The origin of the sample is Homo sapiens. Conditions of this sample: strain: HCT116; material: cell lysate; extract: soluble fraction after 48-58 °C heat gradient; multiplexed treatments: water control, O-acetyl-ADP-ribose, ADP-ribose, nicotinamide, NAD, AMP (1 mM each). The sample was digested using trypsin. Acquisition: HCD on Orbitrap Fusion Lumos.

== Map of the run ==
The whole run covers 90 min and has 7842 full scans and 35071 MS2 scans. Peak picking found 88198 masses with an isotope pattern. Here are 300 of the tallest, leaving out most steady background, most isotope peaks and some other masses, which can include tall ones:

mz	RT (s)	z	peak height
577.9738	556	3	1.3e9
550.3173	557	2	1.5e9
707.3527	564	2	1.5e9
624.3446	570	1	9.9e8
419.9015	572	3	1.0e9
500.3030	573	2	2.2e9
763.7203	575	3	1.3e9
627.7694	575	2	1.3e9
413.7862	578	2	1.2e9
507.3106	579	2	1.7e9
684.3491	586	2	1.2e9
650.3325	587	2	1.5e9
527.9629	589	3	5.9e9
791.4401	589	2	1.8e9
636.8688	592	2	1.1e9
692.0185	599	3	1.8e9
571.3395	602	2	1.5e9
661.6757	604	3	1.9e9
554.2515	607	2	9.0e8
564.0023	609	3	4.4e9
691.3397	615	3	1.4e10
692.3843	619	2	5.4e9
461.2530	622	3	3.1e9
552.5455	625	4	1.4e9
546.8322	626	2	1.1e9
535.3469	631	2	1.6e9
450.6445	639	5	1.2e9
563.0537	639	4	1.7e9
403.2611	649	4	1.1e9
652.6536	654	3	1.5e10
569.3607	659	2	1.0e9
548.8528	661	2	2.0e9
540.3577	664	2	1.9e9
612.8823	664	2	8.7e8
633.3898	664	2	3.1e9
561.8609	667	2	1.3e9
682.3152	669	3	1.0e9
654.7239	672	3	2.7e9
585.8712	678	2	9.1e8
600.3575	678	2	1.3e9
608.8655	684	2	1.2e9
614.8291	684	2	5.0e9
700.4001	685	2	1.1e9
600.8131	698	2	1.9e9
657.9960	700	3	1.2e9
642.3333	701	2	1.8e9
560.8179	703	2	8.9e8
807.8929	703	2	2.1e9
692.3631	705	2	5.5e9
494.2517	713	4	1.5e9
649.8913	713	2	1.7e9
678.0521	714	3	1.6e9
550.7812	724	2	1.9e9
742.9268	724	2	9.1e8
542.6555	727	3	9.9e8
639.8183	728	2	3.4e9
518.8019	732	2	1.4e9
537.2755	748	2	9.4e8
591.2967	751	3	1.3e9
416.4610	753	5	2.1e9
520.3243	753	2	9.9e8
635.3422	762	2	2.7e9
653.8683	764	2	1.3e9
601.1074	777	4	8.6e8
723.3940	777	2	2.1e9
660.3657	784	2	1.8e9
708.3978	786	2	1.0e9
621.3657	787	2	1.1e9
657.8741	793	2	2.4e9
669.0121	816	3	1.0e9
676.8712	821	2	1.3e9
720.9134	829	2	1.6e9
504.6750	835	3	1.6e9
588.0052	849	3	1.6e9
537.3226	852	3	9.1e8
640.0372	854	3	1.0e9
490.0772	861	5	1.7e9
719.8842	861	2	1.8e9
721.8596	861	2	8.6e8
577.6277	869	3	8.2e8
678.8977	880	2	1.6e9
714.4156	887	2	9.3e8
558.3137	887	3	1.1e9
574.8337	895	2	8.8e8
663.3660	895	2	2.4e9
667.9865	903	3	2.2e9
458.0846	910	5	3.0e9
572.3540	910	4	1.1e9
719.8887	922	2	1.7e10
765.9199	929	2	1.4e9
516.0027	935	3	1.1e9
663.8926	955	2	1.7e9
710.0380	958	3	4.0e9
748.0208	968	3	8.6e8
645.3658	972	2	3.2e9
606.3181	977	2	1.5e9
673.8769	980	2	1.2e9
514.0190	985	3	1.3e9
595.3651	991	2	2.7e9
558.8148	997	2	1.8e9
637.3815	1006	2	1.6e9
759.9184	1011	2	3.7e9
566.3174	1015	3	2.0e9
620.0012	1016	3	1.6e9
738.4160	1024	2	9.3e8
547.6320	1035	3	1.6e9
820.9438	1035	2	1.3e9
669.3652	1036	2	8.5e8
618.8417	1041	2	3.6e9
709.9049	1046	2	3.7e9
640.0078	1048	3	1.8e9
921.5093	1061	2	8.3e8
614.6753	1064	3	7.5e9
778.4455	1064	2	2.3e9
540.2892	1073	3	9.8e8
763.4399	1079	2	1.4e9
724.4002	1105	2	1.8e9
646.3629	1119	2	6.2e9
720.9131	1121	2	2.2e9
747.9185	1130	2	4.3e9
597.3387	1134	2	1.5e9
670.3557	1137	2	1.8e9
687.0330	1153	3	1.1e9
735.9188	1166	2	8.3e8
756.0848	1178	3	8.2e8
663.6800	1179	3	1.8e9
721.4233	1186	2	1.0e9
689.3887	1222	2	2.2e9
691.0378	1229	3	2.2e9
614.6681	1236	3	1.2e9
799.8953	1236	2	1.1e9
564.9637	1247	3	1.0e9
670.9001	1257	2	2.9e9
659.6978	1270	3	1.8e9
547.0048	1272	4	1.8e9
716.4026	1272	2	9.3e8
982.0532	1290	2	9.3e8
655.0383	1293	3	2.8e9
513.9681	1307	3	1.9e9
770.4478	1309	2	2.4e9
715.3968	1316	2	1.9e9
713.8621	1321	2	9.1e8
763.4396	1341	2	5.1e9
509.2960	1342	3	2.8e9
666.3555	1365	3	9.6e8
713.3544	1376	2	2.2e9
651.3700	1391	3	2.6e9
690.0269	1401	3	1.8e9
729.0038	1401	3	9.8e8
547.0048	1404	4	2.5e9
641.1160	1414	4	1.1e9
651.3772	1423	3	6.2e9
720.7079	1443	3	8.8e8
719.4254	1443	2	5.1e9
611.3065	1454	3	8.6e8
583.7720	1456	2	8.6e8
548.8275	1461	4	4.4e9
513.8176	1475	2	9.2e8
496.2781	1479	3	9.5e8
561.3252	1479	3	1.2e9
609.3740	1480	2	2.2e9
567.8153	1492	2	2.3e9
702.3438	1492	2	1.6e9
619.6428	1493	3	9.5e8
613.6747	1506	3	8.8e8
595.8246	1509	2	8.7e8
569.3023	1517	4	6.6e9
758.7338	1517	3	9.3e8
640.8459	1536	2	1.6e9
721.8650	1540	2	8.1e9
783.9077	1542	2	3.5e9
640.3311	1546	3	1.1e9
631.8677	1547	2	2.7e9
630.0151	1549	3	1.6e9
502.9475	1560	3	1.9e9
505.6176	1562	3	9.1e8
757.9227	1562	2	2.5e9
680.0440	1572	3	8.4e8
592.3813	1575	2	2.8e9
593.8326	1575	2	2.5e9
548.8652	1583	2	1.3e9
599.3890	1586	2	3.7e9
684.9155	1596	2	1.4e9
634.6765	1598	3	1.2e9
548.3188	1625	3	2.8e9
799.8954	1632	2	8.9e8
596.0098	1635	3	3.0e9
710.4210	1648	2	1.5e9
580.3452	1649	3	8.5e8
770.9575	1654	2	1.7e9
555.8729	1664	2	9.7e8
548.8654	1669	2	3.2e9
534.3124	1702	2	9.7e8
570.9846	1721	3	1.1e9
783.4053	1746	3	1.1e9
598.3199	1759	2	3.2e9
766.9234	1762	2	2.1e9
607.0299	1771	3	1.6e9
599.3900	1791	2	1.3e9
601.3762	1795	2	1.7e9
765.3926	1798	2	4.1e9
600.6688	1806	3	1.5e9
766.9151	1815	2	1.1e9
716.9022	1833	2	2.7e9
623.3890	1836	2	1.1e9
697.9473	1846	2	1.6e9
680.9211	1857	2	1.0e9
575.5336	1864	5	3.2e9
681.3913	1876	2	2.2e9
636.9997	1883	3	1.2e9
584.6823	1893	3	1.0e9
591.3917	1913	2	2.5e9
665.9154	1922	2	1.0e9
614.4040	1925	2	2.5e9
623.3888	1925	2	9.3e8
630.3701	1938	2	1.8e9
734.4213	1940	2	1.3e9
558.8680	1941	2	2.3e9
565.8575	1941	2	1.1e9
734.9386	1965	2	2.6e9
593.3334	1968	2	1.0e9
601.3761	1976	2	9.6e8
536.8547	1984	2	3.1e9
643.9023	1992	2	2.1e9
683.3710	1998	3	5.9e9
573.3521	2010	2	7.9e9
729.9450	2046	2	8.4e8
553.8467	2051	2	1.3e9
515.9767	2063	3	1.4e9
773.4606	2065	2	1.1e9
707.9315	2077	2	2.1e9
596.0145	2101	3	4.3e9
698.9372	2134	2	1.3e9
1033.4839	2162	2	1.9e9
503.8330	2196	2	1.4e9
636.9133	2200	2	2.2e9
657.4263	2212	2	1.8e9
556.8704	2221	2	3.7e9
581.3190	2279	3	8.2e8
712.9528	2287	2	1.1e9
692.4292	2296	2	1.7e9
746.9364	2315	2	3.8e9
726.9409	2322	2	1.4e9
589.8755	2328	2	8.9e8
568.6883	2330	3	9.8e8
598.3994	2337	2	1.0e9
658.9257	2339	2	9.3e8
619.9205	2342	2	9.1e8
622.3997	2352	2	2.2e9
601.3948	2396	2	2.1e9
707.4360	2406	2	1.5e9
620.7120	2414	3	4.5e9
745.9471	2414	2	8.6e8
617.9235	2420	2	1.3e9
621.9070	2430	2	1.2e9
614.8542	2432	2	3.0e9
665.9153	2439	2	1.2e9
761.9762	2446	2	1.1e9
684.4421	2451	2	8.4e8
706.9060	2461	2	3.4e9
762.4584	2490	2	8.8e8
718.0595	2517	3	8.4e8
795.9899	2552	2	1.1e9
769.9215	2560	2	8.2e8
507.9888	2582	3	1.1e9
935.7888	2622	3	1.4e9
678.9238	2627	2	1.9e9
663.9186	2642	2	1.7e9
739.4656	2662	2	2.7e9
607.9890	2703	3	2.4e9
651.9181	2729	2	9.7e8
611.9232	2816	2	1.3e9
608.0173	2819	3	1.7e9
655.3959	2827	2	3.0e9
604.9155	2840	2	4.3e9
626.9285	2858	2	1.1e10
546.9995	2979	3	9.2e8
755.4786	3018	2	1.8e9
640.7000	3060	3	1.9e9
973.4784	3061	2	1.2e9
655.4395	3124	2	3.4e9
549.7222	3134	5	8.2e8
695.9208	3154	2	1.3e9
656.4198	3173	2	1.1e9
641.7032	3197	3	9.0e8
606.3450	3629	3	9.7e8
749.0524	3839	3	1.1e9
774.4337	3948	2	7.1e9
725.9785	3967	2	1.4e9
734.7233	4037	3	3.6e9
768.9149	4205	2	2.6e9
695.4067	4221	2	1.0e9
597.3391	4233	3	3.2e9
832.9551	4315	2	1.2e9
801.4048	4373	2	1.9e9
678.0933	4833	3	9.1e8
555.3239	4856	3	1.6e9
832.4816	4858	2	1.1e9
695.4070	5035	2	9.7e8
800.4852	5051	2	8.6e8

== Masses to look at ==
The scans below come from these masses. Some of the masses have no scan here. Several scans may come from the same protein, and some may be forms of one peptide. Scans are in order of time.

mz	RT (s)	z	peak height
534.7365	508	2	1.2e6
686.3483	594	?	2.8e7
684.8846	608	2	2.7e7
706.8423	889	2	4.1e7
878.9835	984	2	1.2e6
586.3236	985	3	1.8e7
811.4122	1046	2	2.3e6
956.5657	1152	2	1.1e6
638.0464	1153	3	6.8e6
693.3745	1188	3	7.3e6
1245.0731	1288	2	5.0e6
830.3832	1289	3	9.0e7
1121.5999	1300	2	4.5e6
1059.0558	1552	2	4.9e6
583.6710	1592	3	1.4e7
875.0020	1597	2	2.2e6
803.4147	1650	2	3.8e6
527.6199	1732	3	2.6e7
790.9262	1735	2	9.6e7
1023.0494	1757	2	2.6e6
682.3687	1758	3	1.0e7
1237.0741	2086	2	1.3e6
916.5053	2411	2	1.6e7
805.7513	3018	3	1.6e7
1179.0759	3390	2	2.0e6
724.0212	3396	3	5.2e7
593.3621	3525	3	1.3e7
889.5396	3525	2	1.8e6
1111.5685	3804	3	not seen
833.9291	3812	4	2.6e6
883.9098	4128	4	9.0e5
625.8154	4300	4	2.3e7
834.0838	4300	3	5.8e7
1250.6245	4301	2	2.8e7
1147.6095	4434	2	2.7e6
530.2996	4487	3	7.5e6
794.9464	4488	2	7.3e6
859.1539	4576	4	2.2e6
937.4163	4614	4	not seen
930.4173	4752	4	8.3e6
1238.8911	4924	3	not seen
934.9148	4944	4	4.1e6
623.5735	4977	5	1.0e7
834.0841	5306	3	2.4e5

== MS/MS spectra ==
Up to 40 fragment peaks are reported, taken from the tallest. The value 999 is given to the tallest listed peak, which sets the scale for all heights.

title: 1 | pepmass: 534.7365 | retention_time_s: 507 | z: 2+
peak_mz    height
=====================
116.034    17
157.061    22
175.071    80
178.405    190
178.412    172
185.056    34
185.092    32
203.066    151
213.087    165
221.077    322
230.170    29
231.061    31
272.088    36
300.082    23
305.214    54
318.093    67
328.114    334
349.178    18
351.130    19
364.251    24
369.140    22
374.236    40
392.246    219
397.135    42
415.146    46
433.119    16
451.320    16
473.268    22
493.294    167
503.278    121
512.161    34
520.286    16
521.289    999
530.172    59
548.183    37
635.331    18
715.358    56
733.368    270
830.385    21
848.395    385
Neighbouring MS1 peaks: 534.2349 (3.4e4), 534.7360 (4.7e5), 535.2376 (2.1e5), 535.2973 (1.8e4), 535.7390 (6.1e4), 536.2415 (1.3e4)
Peptide candidates: {"(+304.21)-SEPDDSD": "highly likely, 95%"}
Fragment assignments:
116.034: y1-H2O
185.092: int(PD-CO)
203.066: y2-H2O
213.087: int(PD)
221.077: y2
231.061: int(DD)
305.214: tag ion
318.093: y3-H2O
328.114: int(PDD)
364.251: a1
392.246: b1
415.146: int(PDDS)
433.119: y4-H2O
493.294: a2
503.278: b2-H2O
521.289: b2
530.172: y5-H2O
548.183: y5
715.358: b4-H2O
733.368: b4
830.385: b5-H2O
848.395: b5

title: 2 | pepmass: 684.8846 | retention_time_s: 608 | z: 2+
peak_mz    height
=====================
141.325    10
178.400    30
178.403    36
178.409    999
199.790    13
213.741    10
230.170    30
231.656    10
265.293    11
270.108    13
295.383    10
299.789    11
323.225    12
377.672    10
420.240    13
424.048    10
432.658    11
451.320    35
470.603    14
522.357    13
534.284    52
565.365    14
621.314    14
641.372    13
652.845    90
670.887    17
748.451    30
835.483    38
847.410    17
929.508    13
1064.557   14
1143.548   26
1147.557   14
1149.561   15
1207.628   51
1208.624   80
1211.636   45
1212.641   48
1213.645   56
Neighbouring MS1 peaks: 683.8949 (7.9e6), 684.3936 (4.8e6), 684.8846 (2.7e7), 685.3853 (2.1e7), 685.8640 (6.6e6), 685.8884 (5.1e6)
Peptide candidates: {"(+304.21)-GGDSPEAK(+304.21)": "highly likely, 90%"}
Fragment assignments:
451.320: y1
522.357: y2
534.284: b3
621.314: b4
748.451: y4
835.483: y5
847.410: b6

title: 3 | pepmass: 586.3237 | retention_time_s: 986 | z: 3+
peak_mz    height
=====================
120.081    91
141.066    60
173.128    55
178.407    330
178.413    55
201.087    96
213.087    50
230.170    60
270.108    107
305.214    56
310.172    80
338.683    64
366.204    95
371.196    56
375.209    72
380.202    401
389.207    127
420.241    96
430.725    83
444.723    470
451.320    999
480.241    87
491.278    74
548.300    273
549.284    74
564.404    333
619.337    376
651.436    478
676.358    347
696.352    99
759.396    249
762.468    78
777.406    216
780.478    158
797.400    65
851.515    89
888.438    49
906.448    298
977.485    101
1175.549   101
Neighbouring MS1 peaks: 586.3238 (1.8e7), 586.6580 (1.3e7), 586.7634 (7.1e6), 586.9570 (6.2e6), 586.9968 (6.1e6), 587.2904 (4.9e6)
Peptide candidates: {"(+304.21)-DAGAGTEAESLK(+304.21)": "almost certain, 99%"}
Fragment assignments:
201.087: int(EA)
305.214: tag ion
420.241: b1
451.320: y1
491.278: b2
548.300: b3
564.404: y2
619.337: b4
651.436: y3
676.358: b5
759.396: b6-H2O
762.468: y4-H2O
777.406: b6
780.478: y4
851.515: y5
888.438: b7-H2O
906.448: b7
977.485: b8
1175.549: b10-H2O

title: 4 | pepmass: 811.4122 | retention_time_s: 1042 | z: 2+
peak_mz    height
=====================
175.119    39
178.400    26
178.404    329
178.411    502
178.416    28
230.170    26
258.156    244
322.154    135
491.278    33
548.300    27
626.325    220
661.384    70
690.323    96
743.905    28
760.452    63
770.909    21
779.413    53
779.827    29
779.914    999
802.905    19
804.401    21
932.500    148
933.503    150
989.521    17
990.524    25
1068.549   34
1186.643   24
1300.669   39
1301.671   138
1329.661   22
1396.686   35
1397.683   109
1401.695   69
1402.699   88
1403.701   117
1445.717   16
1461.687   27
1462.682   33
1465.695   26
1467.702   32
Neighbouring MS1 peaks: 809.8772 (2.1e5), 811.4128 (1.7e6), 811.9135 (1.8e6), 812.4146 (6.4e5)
Peptide candidates: {"(+304.21)-GEGLVGDGPVDM(+15.99)R": "almost certain, 99%"}
Fragment assignments:
175.119: y1
258.156: y2-CH4SO
322.154: y2
491.278: b2
548.300: b3
626.325: y6-CH4SO
661.384: b4
690.323: y6
760.452: b5
779.413: precursor-CH4SO++
802.905: precursor-NH3++
932.500: b7
933.503: b7 iso1
989.521: b8
1300.669: b11

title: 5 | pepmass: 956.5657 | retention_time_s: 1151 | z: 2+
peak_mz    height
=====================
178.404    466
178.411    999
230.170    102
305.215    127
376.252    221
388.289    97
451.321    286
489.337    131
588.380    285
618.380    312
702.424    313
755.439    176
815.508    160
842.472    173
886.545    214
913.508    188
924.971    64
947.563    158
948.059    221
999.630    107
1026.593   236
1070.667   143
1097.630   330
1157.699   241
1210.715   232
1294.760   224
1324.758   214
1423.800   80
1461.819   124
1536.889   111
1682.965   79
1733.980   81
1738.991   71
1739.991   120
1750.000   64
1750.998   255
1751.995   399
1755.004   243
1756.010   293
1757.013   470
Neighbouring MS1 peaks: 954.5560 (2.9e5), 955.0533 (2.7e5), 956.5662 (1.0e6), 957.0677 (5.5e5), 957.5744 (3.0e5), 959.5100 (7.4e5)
Peptide candidates: {"(+304.21)-ALEHSALAINHK(+304.21)": "almost certain, 99%"}
Fragment assignments:
305.215: tag ion
376.252: b1
451.321: y1
489.337: b2
588.380: y2
618.380: b3
702.424: y3
755.439: b4
815.508: y4
842.472: b5
886.545: y5
913.508: b6
947.563: precursor-H2O++
948.059: precursor-NH3++
999.630: y6
1026.593: b7
1070.667: y7
1097.630: b8
1157.699: y8
1210.715: b9
1294.760: y9
1324.758: b10
1423.800: y10
1461.819: b11
1536.889: y11

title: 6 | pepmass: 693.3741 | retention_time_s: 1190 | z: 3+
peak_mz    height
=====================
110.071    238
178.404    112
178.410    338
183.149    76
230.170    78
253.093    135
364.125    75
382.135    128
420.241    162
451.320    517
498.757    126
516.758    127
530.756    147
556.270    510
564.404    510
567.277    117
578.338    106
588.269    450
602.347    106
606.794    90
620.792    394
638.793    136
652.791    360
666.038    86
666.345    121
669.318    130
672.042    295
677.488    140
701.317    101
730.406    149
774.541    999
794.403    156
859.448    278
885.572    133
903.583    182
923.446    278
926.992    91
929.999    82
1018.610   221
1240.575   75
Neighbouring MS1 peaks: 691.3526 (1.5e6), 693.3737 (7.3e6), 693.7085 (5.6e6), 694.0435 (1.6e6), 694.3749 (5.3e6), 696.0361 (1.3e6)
Peptide candidates: {"(+304.21)-DM(+15.99)VQEHDEPILK(+304.21)": "almost certain, 99%"}
Fragment assignments:
110.071: imm H
253.093: int(HD)
364.125: int(EHD-H2O)
382.135: int(EHD)
420.241: b1
451.320: y1
530.756: b6++
564.404: y2
567.277: b2
578.338: y7++
588.269: b7++
602.347: b3-CH4SO
652.791: b8++
666.345: b3
672.042: precursor-CH4SO+++
677.488: y3
701.317: b9++
730.406: b4-CH4SO
774.541: y4
794.403: b4
859.448: b5-CH4SO
885.572: y5-H2O
903.583: y5
923.446: b5
1018.610: y6
1240.575: b8-CH4SO

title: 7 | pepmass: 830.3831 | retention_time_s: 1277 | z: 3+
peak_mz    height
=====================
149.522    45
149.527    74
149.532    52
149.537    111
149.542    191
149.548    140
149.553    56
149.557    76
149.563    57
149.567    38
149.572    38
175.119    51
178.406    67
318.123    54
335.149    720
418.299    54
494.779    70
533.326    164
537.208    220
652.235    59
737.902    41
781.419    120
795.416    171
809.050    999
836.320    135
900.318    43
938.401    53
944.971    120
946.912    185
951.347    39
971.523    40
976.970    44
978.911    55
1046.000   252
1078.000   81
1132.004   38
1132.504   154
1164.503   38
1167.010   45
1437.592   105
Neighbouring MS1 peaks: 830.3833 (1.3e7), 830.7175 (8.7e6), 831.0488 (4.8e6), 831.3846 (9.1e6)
Peptide candidates: {"(+304.21)-IDQGNRPLFEDM(+15.99)TDSDC(+57.02)R": "almost certain, 99%"}
Fragment assignments:
175.119: y1
318.123: y2-NH3
335.149: y2
418.299: b1
494.779: b6++
533.326: b2
537.208: y4
652.235: y5
737.902: b10++
795.416: b11++
809.050: precursor-CH4SO+++
836.320: y7-CH4SO
900.318: y7
946.912: y16-CH4SO++
951.347: y8-CH4SO
971.523: b6-NH3
976.970: b14++
978.911: y16++
1078.000: b16++
1437.592: y12-CH4SO

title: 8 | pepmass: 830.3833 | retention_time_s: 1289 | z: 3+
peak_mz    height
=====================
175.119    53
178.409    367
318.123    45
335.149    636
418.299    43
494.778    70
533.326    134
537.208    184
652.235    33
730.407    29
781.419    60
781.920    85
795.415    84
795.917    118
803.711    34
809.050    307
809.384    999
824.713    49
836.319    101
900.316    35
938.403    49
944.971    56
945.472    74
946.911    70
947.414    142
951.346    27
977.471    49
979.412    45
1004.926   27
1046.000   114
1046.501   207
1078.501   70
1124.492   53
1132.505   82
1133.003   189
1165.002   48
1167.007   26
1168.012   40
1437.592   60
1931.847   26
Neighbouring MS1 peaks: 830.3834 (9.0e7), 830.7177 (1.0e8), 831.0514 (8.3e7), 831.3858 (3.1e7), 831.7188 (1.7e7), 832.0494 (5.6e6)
The same precursor as scan 7 and at about the same time. The peaks in common include scan 7's b2, b6++, b11++, y1, y2, y4, y5 and y7.
Peptide candidates: {"(+304.21)-IDQGNRPLFEDM(+15.99)TDSDC(+57.02)R": "highly likely, 90%"}
Fragment assignments:
175.119: y1
318.123: y2-NH3
335.149: y2
418.299: b1
494.778: b6++
533.326: b2
537.208: y4
652.235: y5
795.415: b11++
795.917: b11++ iso1
809.050: precursor-CH4SO+++
824.713: precursor-NH3+++
836.319: y7-CH4SO
900.316: y7
951.346: y8-CH4SO
1437.592: y12-CH4SO

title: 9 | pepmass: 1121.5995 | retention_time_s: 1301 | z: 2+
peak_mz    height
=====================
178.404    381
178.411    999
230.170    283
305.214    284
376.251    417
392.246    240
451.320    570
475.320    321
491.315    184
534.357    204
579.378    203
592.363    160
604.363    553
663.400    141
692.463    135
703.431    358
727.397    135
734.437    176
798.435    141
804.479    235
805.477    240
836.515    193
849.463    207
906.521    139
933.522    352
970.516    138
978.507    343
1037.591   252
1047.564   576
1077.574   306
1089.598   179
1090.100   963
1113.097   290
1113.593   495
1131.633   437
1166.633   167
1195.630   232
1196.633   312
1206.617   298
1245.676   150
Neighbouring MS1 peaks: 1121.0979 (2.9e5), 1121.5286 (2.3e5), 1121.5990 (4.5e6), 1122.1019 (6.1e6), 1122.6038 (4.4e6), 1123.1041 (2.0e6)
Peptide candidates: {"(+304.21)-AVEVTENPQTAAEM(+15.99)K(+304.21)": "almost certain, 99%"}
Fragment assignments:
305.214: tag ion
376.251: b1
451.320: y1
475.320: b2
534.357: y2-CH4SO
604.363: b3
663.400: y3-CH4SO
703.431: b4
727.397: y3
734.437: y4-CH4SO
798.435: y4
804.479: b5
805.477: y5-CH4SO
906.521: y6-CH4SO
933.522: b6
970.516: y6
1047.564: b7
1089.598: precursor-CH4SO++
1131.633: y8-CH4SO
1195.630: y8
1196.633: y8 iso1
1245.676: y9-CH4SO

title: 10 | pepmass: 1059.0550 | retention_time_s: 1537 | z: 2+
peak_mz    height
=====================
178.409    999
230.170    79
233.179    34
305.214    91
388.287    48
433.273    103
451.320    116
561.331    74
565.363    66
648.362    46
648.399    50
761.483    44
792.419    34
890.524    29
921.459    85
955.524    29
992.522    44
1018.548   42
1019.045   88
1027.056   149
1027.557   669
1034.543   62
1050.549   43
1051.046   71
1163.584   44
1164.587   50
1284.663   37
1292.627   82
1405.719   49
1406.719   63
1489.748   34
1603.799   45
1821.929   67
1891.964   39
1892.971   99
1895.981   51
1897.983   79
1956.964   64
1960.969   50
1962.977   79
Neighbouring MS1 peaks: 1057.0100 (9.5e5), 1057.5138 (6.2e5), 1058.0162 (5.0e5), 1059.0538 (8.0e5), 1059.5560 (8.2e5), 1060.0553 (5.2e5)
Peptide candidates: {"(+304.21)-QQSGSELEELM(+15.99)NK(+304.21)": "almost certain, 99%"}
Fragment assignments:
305.214: tag ion
433.273: b1
451.320: y1
561.331: b2
565.363: y2
648.362: b3
648.399: y3-CH4SO
761.483: y4-CH4SO
792.419: b5
890.524: y5-CH4SO
921.459: b6
1027.056: precursor-CH4SO++
1034.543: b7
1050.549: precursor-NH3++
1051.046: precursor-NH3++ iso1
1163.584: b8
1164.587: b8 iso1
1292.627: b9
1405.719: b10
1406.719: b10 iso1

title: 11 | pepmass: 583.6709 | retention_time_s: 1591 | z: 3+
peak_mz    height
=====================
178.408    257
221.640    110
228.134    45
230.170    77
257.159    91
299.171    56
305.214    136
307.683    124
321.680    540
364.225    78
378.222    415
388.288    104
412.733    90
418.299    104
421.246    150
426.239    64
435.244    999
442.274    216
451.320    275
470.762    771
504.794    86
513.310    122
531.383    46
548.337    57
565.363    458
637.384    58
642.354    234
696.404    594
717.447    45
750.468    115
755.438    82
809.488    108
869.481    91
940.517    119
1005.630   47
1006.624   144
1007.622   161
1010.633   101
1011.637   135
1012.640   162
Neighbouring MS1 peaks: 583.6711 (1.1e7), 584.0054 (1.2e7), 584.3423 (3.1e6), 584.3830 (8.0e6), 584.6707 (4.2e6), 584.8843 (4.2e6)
Peptide candidates: {"(+304.21)-HAELNAIMNK(+304.21)": "almost certain, 99%"}
Fragment assignments:
221.640: b1++
228.134: int(LN)
257.159: b2++
299.171: int(LNA)
305.214: tag ion
321.680: b3++
378.222: b4++
426.239: b5-H2O++
435.244: b5++
442.274: b1
451.320: y1
470.762: b6++
513.310: b2
548.337: y2-NH3
565.363: y2
642.354: b3
696.404: y3
755.438: b4
809.488: y4
869.481: b5
940.517: b6

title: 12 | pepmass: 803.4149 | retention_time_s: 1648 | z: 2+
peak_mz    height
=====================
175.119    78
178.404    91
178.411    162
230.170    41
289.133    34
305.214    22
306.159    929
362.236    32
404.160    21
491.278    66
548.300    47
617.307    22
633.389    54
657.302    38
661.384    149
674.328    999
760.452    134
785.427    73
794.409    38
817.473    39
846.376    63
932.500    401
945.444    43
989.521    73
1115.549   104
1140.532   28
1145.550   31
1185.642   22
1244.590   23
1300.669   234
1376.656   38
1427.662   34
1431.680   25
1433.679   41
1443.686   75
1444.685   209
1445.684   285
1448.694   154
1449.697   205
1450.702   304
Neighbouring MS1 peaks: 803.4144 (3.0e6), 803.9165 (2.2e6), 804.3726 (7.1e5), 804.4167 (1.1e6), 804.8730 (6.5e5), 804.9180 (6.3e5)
Compared with scan 4, the neutral mass is about 15.99 Da lighter. Shared peaks include scan 4's b2, b3, b4, b5, b7, b8, b11 and y1. Moved by the same mass: scan 4's y2 to 306.159, y6 to 674.328.
Peptide candidates: {"(+304.21)-GEGLVGDGPVDMR": "almost certain, 99%"}
Fragment assignments:
175.119: y1
289.133: y2-NH3
305.214: tag ion
306.159: y2
362.236: b1
404.160: y3-NH3
491.278: b2
548.300: b3
617.307: y5
633.389: a4
657.302: y6-NH3
661.384: b4
674.328: y6
760.452: b5
794.409: precursor-H2O++
817.473: b6
846.376: y8
932.500: b7
945.444: y9
989.521: b8
1115.549: y11
1185.642: b10
1244.590: y12
1300.669: b11

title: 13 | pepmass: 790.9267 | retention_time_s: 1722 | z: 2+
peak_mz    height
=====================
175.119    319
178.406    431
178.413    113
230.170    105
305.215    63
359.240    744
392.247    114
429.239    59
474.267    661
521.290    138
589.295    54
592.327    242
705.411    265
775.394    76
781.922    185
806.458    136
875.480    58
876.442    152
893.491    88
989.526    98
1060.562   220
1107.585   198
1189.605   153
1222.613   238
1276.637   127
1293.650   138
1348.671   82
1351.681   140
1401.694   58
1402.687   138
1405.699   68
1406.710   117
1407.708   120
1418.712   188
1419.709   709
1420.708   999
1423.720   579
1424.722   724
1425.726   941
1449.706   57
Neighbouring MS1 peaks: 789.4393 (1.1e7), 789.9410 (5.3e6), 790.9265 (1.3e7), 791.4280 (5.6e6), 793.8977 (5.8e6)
Peptide candidates: {"(+304.21)-SEAITSVDDAIR": "almost certain, 99%"}
Fragment assignments:
175.119: y1
305.215: tag ion
359.240: y3
392.247: b1
474.267: y4
521.290: b2
589.295: y5
592.327: b3
705.411: b4
775.394: y7
781.922: precursor-H2O++
806.458: b5
875.480: b6-H2O
876.442: y8
893.491: b6
989.526: y9
1060.562: y10
1107.585: b8
1189.605: y11
1222.613: b9
1293.650: b10

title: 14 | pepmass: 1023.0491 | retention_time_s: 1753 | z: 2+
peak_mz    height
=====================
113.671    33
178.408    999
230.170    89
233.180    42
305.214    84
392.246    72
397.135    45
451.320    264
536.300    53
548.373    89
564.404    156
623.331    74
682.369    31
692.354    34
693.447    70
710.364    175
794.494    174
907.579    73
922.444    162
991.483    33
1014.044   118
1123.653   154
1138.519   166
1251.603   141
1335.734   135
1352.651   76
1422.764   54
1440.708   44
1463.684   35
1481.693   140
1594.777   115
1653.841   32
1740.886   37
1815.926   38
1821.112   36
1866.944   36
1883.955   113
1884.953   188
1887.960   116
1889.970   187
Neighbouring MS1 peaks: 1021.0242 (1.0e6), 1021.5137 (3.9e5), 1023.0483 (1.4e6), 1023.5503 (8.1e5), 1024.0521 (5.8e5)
Peptide candidates: {"(+304.21)-SGSSSPDSEITELK(+304.21)": "almost certain, 99%"}
Fragment assignments:
305.214: tag ion
392.246: b1
451.320: y1
536.300: b3
564.404: y2
623.331: b4
682.369: a5
692.354: b5-H2O
693.447: y3
710.364: b5
794.494: y4
907.579: y5
922.444: b7
1014.044: precursor-H2O++
1123.653: y7
1138.519: b9
1251.603: b10
1335.734: y9
1352.651: b11
1422.764: y10
1463.684: b12-H2O
1481.693: b12
1594.777: b13
1653.841: y13

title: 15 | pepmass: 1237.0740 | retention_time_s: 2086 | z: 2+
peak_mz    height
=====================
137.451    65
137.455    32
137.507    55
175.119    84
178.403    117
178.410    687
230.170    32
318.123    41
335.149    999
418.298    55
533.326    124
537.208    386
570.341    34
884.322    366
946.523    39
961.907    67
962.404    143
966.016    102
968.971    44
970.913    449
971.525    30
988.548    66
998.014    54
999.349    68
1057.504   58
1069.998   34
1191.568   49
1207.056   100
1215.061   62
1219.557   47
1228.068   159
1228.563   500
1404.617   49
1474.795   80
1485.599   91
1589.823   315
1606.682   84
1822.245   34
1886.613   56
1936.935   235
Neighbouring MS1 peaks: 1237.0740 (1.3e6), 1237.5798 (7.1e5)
Compared with scan 7, this peptide measures about 15.99 Da lighter. Recurring here: scan 7's b1, b2, y1, y2 and y4. Moved by the same mass, divided by the ion's charge: scan 7's b14++ to 968.971, b16++ to 1069.998, y7 to 884.322, y16++ to 970.913.
Peptide candidates: {"(+304.21)-IDQGNRPLFEDMTDSDC(+57.02)R": "highly likely, 90%"}
Fragment assignments:
175.119: y1
318.123: y2-NH3
335.149: y2
418.298: b1
533.326: b2
537.208: y4
884.322: y7
961.907: y16-H2O++
962.404: y16-NH3++
968.971: b14++
970.913: y16++
971.525: b6-NH3
988.548: b6
999.349: y8
1069.998: b16++
1228.068: precursor-H2O++
1228.563: precursor-NH3++
1474.795: b10
1485.599: y12
1589.823: b11
1936.935: b14

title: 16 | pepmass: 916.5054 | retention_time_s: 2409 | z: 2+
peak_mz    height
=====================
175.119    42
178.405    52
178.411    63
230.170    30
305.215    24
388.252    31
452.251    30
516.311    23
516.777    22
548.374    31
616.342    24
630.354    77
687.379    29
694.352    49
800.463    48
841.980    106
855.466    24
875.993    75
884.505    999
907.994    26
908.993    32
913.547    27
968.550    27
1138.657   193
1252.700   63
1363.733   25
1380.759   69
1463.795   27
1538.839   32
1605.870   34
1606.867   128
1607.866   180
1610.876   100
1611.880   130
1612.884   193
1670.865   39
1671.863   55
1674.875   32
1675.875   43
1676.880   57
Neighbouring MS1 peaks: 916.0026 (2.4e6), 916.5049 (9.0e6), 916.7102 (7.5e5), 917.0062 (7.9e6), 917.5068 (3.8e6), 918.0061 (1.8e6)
Peptide candidates: {"(+304.21)-M(+15.99)QNPQILAALQER": "almost certain, 99%"}
Fragment assignments:
175.119: y1
305.215: tag ion
452.251: b1
516.311: b2-CH4SO
616.342: y5
630.354: b3-CH4SO
687.379: y6
694.352: b3
800.463: y7
855.466: b5-CH4SO
884.505: precursor-CH4SO++
907.994: precursor-NH3++
913.547: y8
968.550: b6-CH4SO
1138.657: y10
1252.700: y11
1363.733: y12-NH3
1380.759: y12

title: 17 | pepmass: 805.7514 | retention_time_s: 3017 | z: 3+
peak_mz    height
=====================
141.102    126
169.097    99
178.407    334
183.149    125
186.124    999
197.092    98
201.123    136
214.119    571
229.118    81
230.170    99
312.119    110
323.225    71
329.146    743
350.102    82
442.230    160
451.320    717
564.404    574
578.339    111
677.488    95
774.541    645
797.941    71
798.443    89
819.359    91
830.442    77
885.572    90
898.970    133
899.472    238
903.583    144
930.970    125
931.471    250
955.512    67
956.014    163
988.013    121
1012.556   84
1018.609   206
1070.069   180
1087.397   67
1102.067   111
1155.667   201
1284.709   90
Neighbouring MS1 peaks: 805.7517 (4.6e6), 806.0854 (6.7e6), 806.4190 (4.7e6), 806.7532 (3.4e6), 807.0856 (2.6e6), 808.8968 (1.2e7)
Compared with scan 6, the neutral mass is about 337.13 Da heavier. Recurring here: scan 6's y1, y2, y3, y4, y5, y6 and y7++.
Peptide candidates: {"NVDLLSDM(+15.99)VQEHDEPILK(+304.21)": "almost certain, 99%"}
Fragment assignments:
186.124: a2
197.092: b2-NH3
201.123: int(LS)
214.119: b2
229.118: int(DL)
312.119: b3-NH3
329.146: b3
350.102: int(SDM(+15.99))
442.230: b4
451.320: y1
564.404: y2
578.339: y7++
677.488: y3
774.541: y4
885.572: y5-H2O
898.970: y13-CH4SO++
899.472: y13-CH4SO++ iso1
903.583: y5
930.970: y13++
931.471: y13++ iso1
1018.609: y6
1155.667: y7
1284.709: y8

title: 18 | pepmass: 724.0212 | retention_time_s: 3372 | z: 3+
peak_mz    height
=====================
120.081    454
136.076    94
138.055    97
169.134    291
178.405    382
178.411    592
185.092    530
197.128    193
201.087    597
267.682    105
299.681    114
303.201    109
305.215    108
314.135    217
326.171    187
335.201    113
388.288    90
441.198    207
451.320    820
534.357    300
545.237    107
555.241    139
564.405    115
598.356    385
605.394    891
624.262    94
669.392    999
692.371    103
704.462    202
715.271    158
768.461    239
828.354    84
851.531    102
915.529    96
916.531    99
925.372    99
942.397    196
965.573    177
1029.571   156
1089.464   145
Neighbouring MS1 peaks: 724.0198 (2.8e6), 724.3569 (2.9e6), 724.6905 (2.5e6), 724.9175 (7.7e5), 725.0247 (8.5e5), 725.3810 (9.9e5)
Peptide candidates: {"(+42.01)-AAEPVEDNC(+57.02)INFVAM(+15.99)K(+304.21)": "almost certain, 99%"}
Fragment assignments:
120.081: imm F
169.134: int(PV-CO)
185.092: b2
197.128: int(PV)
201.087: int(AE)
267.682: y2-CH4SO++
299.681: y2++
303.201: y3-CH4SO++
305.215: tag ion
314.135: b3
326.171: int(EPV)
335.201: y3++
441.198: int(PVED)
451.320: y1
534.357: y2-CH4SO
555.241: int(PVEDN)
598.356: y2
605.394: y3-CH4SO
669.392: y3
704.462: y4-CH4SO
715.271: int(PVEDNC(+57.02))
768.461: y4
851.531: y5-CH4SO
915.529: y5
916.531: y5 iso1
965.573: y6-CH4SO
1029.571: y6

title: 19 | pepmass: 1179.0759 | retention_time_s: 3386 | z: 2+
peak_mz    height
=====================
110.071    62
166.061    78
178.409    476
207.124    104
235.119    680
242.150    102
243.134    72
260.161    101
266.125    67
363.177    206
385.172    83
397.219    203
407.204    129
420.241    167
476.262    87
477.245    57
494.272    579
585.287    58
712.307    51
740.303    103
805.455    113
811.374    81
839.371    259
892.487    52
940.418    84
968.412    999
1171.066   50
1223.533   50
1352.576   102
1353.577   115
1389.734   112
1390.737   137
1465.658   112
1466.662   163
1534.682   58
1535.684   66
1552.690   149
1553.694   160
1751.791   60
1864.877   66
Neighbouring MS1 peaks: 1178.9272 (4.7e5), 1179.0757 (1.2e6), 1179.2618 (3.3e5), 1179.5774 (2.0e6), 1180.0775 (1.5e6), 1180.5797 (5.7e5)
Peptide candidates: {"(+304.21)-DC(+57.02)C(+57.02)VEPGTELSPTLPHQL": "almost certain, 99%"}
Fragment assignments:
110.071: imm H
207.124: int(PH-CO)
235.119: int(PH)
242.150: y2-H2O
243.134: y2-NH3
260.161: y2
266.125: int(HQ)
363.177: int(PHQ)
385.172: int(EPGT)
397.219: y3
420.241: b1
476.262: y4-H2O
477.245: y4-NH3
494.272: y4
585.287: int(PGTELS)
712.307: a3
740.303: b3
805.455: y7
811.374: a4
839.371: b4
892.487: y8
940.418: a5
968.412: b5
1223.533: b8
1352.576: b9
1353.577: b9 iso1
1389.734: y13
1390.737: y13 iso1
1465.658: b10
1466.662: b10 iso1
1534.682: b11-H2O
1535.684: b11-H2O iso1
1552.690: b11
1553.694: b11 iso1

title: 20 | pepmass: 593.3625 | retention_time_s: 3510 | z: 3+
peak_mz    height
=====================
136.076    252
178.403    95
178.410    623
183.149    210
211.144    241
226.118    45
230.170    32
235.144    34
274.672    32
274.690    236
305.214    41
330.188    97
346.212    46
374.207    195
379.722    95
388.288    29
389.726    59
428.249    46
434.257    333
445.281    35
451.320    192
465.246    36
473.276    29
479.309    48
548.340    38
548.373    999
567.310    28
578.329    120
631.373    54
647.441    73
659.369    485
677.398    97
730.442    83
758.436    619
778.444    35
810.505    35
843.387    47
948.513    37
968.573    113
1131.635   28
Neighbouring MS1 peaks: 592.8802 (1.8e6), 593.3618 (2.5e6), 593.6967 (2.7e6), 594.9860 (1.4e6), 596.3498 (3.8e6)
Peptide candidates: {"(+304.21)-EPQVPLYVPK(+304.21)": "almost certain, 99%"}
Fragment assignments:
136.076: imm Y
183.149: int(PL-CO)
211.144: int(PL)
226.118: int(PQ)
274.690: y2++
305.214: tag ion
374.207: int(PLY)
434.257: b1
451.320: y1
473.276: int(VPLY)
548.373: y2
631.373: a3
647.441: y3
659.369: b3
730.442: a4
758.436: b4
810.505: y4
968.573: b6
1131.635: b7

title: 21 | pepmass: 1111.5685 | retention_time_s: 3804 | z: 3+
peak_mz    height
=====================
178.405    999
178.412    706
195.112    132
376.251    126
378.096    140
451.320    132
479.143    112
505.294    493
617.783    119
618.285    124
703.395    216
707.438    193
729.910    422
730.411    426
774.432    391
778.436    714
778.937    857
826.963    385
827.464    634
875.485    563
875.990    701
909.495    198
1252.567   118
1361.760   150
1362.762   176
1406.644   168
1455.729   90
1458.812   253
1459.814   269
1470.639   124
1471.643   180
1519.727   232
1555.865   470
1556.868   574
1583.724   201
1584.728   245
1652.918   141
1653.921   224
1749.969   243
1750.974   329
Peptide candidates: {"(+304.21)-AEPTATM(+15.99)DDM(+15.99)ALPPPPPELLSDQQK(+304.21)": "almost certain, 99%"}
Fragment assignments:
195.112: int(PP)
376.251: b1
378.096: int(M(+15.99)DD)
451.320: y1
479.143: int(TM(+15.99)DD)
505.294: b2
703.395: b4
707.438: y3
729.910: y10++
730.411: y10++ iso1
774.432: b5
778.436: y11++
778.937: y11++ iso1
826.963: y12++
827.464: y12++ iso1
875.485: b6
909.495: y5
1252.567: b9
1361.760: y9
1362.762: y9 iso1
1406.644: b11-CH4SO
1458.812: y10
1459.814: y10 iso1
1470.639: b11
1471.643: b11 iso1
1519.727: b12-CH4SO
1555.865: y11
1556.868: y11 iso1
1583.724: b12
1584.728: b12 iso1
1652.918: y12
1653.921: y12 iso1
1749.969: y13
1750.974: y13 iso1

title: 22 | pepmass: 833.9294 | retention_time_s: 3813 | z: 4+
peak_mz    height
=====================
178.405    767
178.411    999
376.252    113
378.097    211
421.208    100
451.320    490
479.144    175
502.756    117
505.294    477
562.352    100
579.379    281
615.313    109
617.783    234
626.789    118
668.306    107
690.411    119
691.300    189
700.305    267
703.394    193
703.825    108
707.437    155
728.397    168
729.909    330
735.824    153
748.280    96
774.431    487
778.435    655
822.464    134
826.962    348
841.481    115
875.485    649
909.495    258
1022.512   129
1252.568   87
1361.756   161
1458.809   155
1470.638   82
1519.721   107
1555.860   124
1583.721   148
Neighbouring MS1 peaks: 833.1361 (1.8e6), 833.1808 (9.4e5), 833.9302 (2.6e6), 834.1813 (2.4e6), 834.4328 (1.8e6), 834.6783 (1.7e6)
Same neutral mass as scan 21, in a different charge state and at about the same time. Shared peaks include scan 21's y3, y5, y9, y10, y10++, y11, y11++ and y12++.
Peptide candidates: {"(+304.21)-AEPTATM(+15.99)DDM(+15.99)ALPPPPPELLSDQQK(+304.21)": "almost certain, 99%"}
Fragment assignments:
376.252: b1
378.097: int(M(+15.99)DD)
421.208: int(PPPE)
451.320: y1
479.144: int(TM(+15.99)DD)
505.294: b2
562.352: y2-NH3
579.379: y2
615.313: int(PPPPPE)
690.411: y3-NH3
703.394: b4
707.437: y3
729.909: y10++
774.431: b5
778.435: y11++
822.464: y4
826.962: y12++
875.485: b6
909.495: y5
1022.512: b7
1252.568: b9
1361.756: y9
1458.809: y10
1470.638: b11
1519.721: b12-CH4SO
1555.860: y11
1583.721: b12

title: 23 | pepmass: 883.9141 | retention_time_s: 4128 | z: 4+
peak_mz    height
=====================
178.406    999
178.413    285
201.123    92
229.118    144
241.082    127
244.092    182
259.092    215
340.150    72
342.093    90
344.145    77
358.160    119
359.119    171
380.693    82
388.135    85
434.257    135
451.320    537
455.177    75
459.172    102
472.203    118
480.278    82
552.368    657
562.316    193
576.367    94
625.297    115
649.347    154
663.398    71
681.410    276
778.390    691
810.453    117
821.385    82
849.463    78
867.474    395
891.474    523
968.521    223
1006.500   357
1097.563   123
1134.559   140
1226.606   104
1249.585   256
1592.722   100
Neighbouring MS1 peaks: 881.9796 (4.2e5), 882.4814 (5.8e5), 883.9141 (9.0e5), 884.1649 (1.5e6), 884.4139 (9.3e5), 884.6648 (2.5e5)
Peptide candidates: {"(+304.21)-EQSELDQDLDDVEEVEEEETGEETK(+304.21)": "almost certain, 99%"}
Fragment assignments:
201.123: int(LD-CO)
229.118: int(LD)
241.082: int(EE-H2O)
244.092: int(DQ)
259.092: int(EE)
340.150: int(ELD-H2O)
344.145: int(DLD)
358.160: int(ELD)
359.119: int(DQD)
388.135: int(EEE)
434.257: b1
451.320: y1
459.172: int(DLDD)
472.203: int(LDQD)
552.368: y2
562.316: b2
649.347: b3
663.398: y3-H2O
681.410: y3
778.390: b4
810.453: y4
849.463: y5-H2O
867.474: y5
891.474: b5
968.521: y6
1006.500: b6
1097.563: y7
1134.559: b7
1226.606: y8
1249.585: b8
1592.722: b11

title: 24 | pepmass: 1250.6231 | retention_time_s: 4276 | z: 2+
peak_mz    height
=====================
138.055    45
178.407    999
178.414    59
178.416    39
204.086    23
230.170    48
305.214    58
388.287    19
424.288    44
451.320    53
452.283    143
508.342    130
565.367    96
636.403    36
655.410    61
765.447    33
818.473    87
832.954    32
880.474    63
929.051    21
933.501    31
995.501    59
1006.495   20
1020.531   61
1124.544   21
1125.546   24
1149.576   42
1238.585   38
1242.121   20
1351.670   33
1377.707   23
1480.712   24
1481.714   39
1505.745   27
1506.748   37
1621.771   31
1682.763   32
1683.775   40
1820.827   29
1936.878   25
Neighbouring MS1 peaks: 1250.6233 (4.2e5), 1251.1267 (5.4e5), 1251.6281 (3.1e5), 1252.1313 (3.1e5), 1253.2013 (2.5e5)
Peptide candidates: {"(+304.21)-FIAEDDENLESDYFGK(+304.21)": "almost certain, 99%"}
Fragment assignments:
305.214: tag ion
424.288: a1
451.320: y1
452.283: b1
508.342: y2
565.367: b2
636.403: b3
655.410: y3
765.447: b4
818.473: y4
880.474: b5
933.501: y5
995.501: b6
1020.531: y6
1124.544: b7
1125.546: b7 iso1
1149.576: y7
1238.585: b8
1351.670: b9
1480.712: b10
1481.714: b10 iso1
1505.745: y10
1506.748: y10 iso1
1682.763: b12
1683.775: b12 iso1

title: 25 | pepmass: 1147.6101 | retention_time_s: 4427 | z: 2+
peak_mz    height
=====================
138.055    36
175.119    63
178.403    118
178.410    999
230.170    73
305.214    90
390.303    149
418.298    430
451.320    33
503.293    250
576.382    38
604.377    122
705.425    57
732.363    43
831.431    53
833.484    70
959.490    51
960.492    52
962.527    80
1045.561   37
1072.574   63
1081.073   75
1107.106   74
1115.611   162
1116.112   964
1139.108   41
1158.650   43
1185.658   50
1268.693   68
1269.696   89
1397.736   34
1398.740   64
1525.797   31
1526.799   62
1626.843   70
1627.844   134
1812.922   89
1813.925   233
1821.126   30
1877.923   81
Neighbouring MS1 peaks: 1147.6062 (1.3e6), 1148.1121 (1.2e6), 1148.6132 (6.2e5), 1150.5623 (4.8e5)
Peptide candidates: {"(+304.21)-IWTQEM(+15.99)LLQVNDQSLR": "almost certain, 99%"}
Fragment assignments:
175.119: y1
305.214: tag ion
390.303: a1
418.298: b1
503.293: y4
576.382: a2
604.377: b2
705.425: b3
732.363: y6
831.431: y7
833.484: b4
959.490: y8
960.492: y8 iso1
962.527: b5
1045.561: b6-CH4SO
1072.574: y9
1115.611: precursor-CH4SO++
1158.650: b7-CH4SO
1185.658: y10
1268.693: y11-CH4SO
1269.696: y11-CH4SO iso1
1397.736: y12-CH4SO
1525.797: y13-CH4SO
1626.843: y14-CH4SO
1627.844: y14-CH4SO iso1
1812.922: y15-CH4SO

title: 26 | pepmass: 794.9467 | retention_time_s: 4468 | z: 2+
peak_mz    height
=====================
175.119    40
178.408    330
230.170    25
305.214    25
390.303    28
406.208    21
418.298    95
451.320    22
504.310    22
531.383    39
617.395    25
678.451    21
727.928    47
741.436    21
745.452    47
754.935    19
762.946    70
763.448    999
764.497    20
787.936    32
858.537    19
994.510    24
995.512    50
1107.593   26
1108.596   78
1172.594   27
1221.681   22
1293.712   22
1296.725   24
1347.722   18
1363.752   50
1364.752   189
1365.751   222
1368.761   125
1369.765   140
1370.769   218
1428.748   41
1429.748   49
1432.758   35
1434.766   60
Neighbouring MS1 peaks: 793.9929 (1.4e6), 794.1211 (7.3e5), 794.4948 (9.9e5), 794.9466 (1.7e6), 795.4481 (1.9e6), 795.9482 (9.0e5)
Peptide candidates: {"(+304.21)-LLFNM(+15.99)AGVTFR": "highly likely, 90%"}
Fragment assignments:
175.119: y1
305.214: tag ion
390.303: a1
406.208: y3-NH3
418.298: b1
531.383: b2
678.451: b3
762.946: precursor-CH4SO++
994.510: y9-CH4SO
1107.593: y10-CH4SO

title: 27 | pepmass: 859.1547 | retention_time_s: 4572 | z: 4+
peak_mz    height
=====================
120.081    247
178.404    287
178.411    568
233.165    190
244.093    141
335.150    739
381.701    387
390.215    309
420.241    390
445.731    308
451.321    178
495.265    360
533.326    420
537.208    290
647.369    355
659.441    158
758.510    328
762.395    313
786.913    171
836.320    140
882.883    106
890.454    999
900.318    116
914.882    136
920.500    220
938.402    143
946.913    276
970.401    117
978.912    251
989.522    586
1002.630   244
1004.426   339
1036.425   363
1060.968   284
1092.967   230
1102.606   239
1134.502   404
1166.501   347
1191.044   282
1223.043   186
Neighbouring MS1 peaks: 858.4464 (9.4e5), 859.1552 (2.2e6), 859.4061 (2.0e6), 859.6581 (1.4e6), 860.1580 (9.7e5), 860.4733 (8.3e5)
Compared with scan 8, the neutral mass is about 944.46 Da heavier. Shared peaks include that scan's y2, y4 and y7.
Peptide candidates: {"(+304.21)-N(+0.98)LNDQVLFIDQGNRPLFEDM(+15.99)TDSDC(+57.02)R": "almost certain, 99%"}
Fragment assignments:
120.081: imm F
244.093: int(DQ)
335.150: y2
420.241: b1
533.326: b2
537.208: y4
647.369: b3
762.395: b4
836.320: y7-CH4SO
882.883: y15-CH4SO++
890.454: b5
900.318: y7
914.882: y15++
946.913: y16-CH4SO++
970.401: y16-NH3++
978.912: y16++
989.522: b6
1004.426: y17-CH4SO++
1036.425: y17++
1060.968: y18-CH4SO++
1092.967: y18++
1102.606: b7
1134.502: y19-CH4SO++
1166.501: y19++
1191.044: y20-CH4SO++
1223.043: y20++

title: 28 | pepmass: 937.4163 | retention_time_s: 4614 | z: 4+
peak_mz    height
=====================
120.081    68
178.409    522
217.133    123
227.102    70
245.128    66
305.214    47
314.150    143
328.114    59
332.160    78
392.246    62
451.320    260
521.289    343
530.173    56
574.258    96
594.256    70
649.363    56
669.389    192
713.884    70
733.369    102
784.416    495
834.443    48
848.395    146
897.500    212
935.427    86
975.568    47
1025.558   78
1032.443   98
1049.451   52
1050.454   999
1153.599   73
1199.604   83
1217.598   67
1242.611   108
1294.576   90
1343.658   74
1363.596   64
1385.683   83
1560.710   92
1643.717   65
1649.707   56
Relative to scan 1, the neutral mass is about 2678.18 Da heavier. Shared peaks include scan 1's b1, b2, b4 and b5.
Peptide candidates: {"(+304.21)-SEPDDSDPFSFDGPEIM(+15.99)GC(+57.02)TGC(+57.02)QIDW(+31.99)K(+304.21)": "highly likely, 90%"}
Fragment assignments:
120.081: imm F
217.133: int(PF-CO)
227.102: int(EP)
245.128: int(PF)
305.214: tag ion
314.150: int(PFS-H2O)
328.114: int(PDD)
332.160: int(PFS)
392.246: b1
451.320: y1
521.289: b2
530.173: int(PDDSD)
594.256: int(PFSFD)
669.389: y2
733.369: b4
784.416: y3
848.395: b5
897.500: y4
935.427: b6
1025.558: y5
1032.443: b7-H2O
1050.454: b7
1242.611: y7
1294.576: b9
1343.658: y8
1363.596: b10-H2O
1560.710: y10
1643.717: b12

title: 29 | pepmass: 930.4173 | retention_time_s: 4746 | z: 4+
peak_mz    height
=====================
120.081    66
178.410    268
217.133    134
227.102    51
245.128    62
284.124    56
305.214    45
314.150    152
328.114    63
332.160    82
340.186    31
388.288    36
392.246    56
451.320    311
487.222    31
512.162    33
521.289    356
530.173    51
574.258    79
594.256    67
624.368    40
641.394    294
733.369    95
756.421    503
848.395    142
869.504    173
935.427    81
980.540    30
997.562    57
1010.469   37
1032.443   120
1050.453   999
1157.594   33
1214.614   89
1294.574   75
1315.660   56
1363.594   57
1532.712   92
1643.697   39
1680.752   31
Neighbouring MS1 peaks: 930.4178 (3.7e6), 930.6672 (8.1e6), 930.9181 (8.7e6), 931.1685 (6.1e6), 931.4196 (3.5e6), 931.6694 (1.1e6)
Compared with scan 28, this peptide measures about 28.00 Da lighter. Shared peaks include scan 28's b2, b4, b5, b6, b7, b9, b12 and y1. Shifted by that mass: scan 28's y2 to 641.394, y3 to 756.421, y4 to 869.504, y5 to 997.562, y7 to 1214.614.
Peptide candidates: {"(+304.21)-SEPDDSDPFSFDGPEIM(+15.99)GC(+57.02)TGC(+57.02)QIDW(+3.99)K(+304.21)": "highly likely, 85%", "anything else": "less likely, 15%"}
Fragment assignments:
120.081: imm F
217.133: int(PF-CO)
227.102: int(EP)
245.128: int(PF)
284.124: int(GPE)
305.214: tag ion
314.150: int(PFS-H2O)
328.114: int(PDD)
332.160: int(PFS)
340.186: int(PEI)
392.246: b1
451.320: y1
487.222: int(PEIM(+15.99))
521.289: b2
530.173: int(PDDSD)
594.256: int(PFSFD)
624.368: y2-NH3
641.394: y2
733.369: b4
756.421: y3
848.395: b5
869.504: y4
935.427: b6
980.540: y5-NH3
997.562: y5
1032.443: b7-H2O
1050.453: b7
1157.594: y6
1214.614: y7
1294.574: b9
1315.660: y8
1363.594: b10-H2O
1532.712: y10
1643.697: b12

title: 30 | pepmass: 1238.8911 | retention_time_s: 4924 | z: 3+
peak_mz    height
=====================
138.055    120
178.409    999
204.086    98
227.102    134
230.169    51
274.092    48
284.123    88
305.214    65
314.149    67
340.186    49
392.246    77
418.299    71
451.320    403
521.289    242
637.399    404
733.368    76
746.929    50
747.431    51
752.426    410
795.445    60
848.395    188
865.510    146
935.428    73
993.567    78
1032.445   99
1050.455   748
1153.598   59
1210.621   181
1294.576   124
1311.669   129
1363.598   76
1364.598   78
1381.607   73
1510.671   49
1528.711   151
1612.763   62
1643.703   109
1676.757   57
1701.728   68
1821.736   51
Against scan 29, this peptide measures about 3.99 Da lighter. Shared peaks include that scan's b2, b4, b5, b6, b7, b9, b12 and y1. Shifted by that mass: that scan's y2 to 637.399, y3 to 752.426, y4 to 865.510, y5 to 993.567, y6 to 1153.598.
Peptide candidates: {"(+304.21)-SEPDDSDPFSFDGPEIM(+15.99)GC(+57.02)TGC(+57.02)QIDWK(+304.21)": "almost certain, 99%"}
Fragment assignments:
227.102: int(EP)
284.123: int(GPE)
305.214: tag ion
340.186: int(PEI)
392.246: b1
451.320: y1
521.289: b2
637.399: y2
733.368: b4
752.426: y3
848.395: b5
865.510: y4
935.428: b6
993.567: y5
1032.445: b7-H2O
1050.455: b7
1153.598: y6
1210.621: y7
1294.576: b9
1311.669: y8
1363.598: b10-H2O
1364.598: b10-H2O iso1
1381.607: b10
1510.671: b11-H2O
1528.711: y10
1643.703: b12

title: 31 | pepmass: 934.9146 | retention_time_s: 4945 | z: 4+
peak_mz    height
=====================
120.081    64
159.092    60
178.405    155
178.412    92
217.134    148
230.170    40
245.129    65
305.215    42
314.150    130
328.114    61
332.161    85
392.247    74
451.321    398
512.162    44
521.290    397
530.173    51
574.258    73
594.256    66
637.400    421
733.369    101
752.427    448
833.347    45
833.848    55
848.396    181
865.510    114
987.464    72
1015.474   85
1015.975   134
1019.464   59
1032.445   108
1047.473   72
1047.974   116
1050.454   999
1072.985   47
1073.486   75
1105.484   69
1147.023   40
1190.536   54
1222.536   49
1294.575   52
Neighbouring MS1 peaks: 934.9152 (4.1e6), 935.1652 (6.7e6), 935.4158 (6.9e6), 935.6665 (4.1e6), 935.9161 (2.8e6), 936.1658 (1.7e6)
Peptide candidates: {"(+304.21)-SEPDDSDPFSFDGPEIM(+15.99)GC(+57.02)TGC(+57.02)QIDWK(+304.21) with a sodium ion in place of a proton (+21.982 Da) (unlocalised)": "about even, 40%", "anything else": "about even, 60%"}
Fragment assignments:
120.081: imm F
159.092: imm W
217.134: int(PF-CO)
245.129: int(PF)
305.215: tag ion
314.150: int(PFS-H2O)
328.114: int(PDD)
332.161: int(PFS)
392.247: b1
451.321: y1
521.290: b2
530.173: int(PDDSD)
594.256: int(PFSFD)
637.400: y2
733.369: b4
752.427: y3
848.396: b5
865.510: y4
1015.474: y15-CH4SO++
1015.975: y15-CH4SO++ iso1
1032.445: b7-H2O
1047.473: y15++
1047.974: y15++ iso1
1050.454: b7
1294.575: b9

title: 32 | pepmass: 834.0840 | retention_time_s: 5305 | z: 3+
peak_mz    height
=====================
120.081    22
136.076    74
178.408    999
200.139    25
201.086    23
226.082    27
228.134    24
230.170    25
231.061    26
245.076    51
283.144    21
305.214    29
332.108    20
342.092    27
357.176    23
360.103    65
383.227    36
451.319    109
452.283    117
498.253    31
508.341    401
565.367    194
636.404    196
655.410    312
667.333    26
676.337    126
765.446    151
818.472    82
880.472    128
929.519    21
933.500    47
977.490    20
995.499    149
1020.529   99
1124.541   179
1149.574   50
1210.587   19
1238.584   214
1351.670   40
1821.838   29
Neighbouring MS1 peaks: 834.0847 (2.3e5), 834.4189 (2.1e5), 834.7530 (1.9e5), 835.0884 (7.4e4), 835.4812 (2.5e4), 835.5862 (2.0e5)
The same neutral mass as scan 24, in a different charge state, but 17 min later. Recurring here: that scan's b9, y1, y2, y3, y4, y5, y6 and y7.
Peptide candidates: {"(+304.21)-FIAEDDENLESDYFGK(+304.21)": "almost certain, 99%"}
Fragment assignments:
120.081: imm F
136.076: imm Y
200.139: int(NL-CO)
201.086: int(AE)
228.134: int(NL)
231.061: int(DD)
245.076: int(ED)
305.214: tag ion
332.108: int(ESD)
342.092: int(EDD-H2O)
357.176: int(ENL)
360.103: int(EDD)
451.319: y1
452.283: b1
508.341: y2
565.367: b2
636.404: b3
655.410: y3
765.446: b4
818.472: y4
880.472: b5
933.500: y5
977.490: b6-H2O
995.499: b6
1020.529: y6
1124.541: b7
1149.574: y7
1210.587: a8
1238.584: b8
1351.670: b9

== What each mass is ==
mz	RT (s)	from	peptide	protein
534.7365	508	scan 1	(+304.21)-SEPDDSD	NAP1L1
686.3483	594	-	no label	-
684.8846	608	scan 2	(+304.21)-GGDSPEAK(+304.21)	EPS8L2
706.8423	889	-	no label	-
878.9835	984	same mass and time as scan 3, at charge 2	(+304.21)-DAGAGTEAESLK(+304.21)	ERICH5
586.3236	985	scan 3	(+304.21)-DAGAGTEAESLK(+304.21)	ERICH5
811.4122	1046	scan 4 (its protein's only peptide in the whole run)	(+304.21)-GEGLVGDGPVDM(+15.99)R	GATAD2A (rests on one peptide)
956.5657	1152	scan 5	(+304.21)-ALEHSALAINHK(+304.21)	CTPS1 (or a close relative)
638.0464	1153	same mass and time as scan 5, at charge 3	(+304.21)-ALEHSALAINHK(+304.21)	CTPS1 (or a close relative)
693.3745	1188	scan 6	(+304.21)-DM(+15.99)VQEHDEPILK(+304.21)	NAP1L1
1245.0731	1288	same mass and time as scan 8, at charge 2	(+304.21)-IDQGNRPLFEDM(+15.99)TDSDC(+57.02)R	IL18
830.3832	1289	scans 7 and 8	(+304.21)-IDQGNRPLFEDM(+15.99)TDSDC(+57.02)R	IL18
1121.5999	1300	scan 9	(+304.21)-AVEVTENPQTAAEM(+15.99)K(+304.21)	ERICH5
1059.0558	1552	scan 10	(+304.21)-QQSGSELEELM(+15.99)NK(+304.21)	EPS8L2
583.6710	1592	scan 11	(+304.21)-HAELNAIMNK(+304.21)	DCTD
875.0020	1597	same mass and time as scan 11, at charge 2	(+304.21)-HAELNAIMNK(+304.21)	DCTD
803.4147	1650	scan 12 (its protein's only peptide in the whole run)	(+304.21)-GEGLVGDGPVDMR	GATAD2A (rests on one peptide)
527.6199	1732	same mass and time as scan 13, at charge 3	(+304.21)-SEAITSVDDAIR	EPS8L2
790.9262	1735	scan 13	(+304.21)-SEAITSVDDAIR	EPS8L2
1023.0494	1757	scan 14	(+304.21)-SGSSSPDSEITELK(+304.21)	CTPS1
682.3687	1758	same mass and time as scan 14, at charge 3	(+304.21)-SGSSSPDSEITELK(+304.21)	CTPS1
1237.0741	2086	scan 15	(+304.21)-IDQGNRPLFEDMTDSDC(+57.02)R	IL18
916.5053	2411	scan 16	(+304.21)-M(+15.99)QNPQILAALQER	NAP1L1
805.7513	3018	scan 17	NVDLLSDM(+15.99)VQEHDEPILK(+304.21)	NAP1L1
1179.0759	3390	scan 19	(+304.21)-DC(+57.02)C(+57.02)VEPGTELSPTLPHQL	CAMK1
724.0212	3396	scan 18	(+42.01)-AAEPVEDNC(+57.02)INFVAM(+15.99)K(+304.21)	IL18
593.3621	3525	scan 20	(+304.21)-EPQVPLYVPK(+304.21)	EPS8L2
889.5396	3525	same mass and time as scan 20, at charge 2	(+304.21)-EPQVPLYVPK(+304.21)	EPS8L2
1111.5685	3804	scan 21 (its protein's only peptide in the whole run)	(+304.21)-AEPTATM(+15.99)DDM(+15.99)ALPPPPPELLSDQQK(+304.21)	RAPH1 (rests on one peptide)
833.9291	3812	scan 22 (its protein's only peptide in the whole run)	(+304.21)-AEPTATM(+15.99)DDM(+15.99)ALPPPPPELLSDQQK(+304.21)	RAPH1 (rests on one peptide)
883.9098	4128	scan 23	(+304.21)-EQSELDQDLDDVEEVEEEETGEETK(+304.21)	NAP1L1
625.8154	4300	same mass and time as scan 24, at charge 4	(+304.21)-FIAEDDENLESDYFGK(+304.21)	IL18
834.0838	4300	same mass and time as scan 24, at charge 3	(+304.21)-FIAEDDENLESDYFGK(+304.21)	IL18
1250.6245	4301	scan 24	(+304.21)-FIAEDDENLESDYFGK(+304.21)	IL18
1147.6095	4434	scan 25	(+304.21)-IWTQEM(+15.99)LLQVNDQSLR	EPS8L2
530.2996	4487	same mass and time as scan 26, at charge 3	(+304.21)-LLFNM(+15.99)AGVTFR	DCTD
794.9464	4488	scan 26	(+304.21)-LLFNM(+15.99)AGVTFR	DCTD
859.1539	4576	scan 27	(+304.21)-N(+0.98)LNDQVLFIDQGNRPLFEDM(+15.99)TDSDC(+57.02)R	IL18
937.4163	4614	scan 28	(+304.21)-SEPDDSDPFSFDGPEIM(+15.99)GC(+57.02)TGC(+57.02)QIDW(+31.99)K(+304.21)	NAP1L1
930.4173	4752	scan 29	(+304.21)-SEPDDSDPFSFDGPEIM(+15.99)GC(+57.02)TGC(+57.02)QIDW(+3.99)K(+304.21)	NAP1L1
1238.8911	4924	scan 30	(+304.21)-SEPDDSDPFSFDGPEIM(+15.99)GC(+57.02)TGC(+57.02)QIDWK(+304.21)	NAP1L1
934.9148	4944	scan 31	(+304.21)-SEPDDSDPFSFDGPEIM(+15.99)GC(+57.02)TGC(+57.02)QIDWK(+304.21) plus a sodium ion in place of a proton (+21.982 Da), site not determined (only a guess)	NAP1L1, if the peptide is right
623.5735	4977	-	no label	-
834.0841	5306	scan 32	(+304.21)-FIAEDDENLESDYFGK(+304.21)	IL18

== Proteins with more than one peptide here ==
- Scans 1, 6, 16, 17, 23, 28, 29 and 30: 6 peptides of Nucleosome assembly protein 1-like 1 (NAP1L1, P55209). These scans cover residues 8-32, 43-55, 177-194 and 237-263 of its 391 residues. Scan 31 may belong here too.
- Scans 2, 10, 13, 20 and 25: 5 peptides of Epidermal growth factor receptor kinase substrate 8-like protein 2 (EPS8L2, Q9H6S3). These scans cover residues 65-76, 87-102, 214-221, 409-418 and 691-703 of its 715 residues.
- Scans 3 and 9: 2 peptides of Glutamate-rich protein 5 (ERICH5, Q6P6B1). These scans cover residues 133-144 and 172-186 of its 374 residues.
- Scans 5 and 14: 2 peptides of CTP synthase 1 (CTPS1, P17812). These scans cover residues 320-331 and 571-584 of its 591 residues. 1 of the peptides could also come from a close relative.
- Scans 7, 8, 15, 18, 24, 27 and 32: 4 peptides of Interleukin-18 (IL18, Q14116). These scans cover residues 2-17, 25-40 and 50-75 of its 193 residues.
- Scans 11 and 26: 2 peptides of Deoxycytidylate deaminase (DCTD, P32321). These scans cover residues 84-93 and 143-153 of its 178 residues.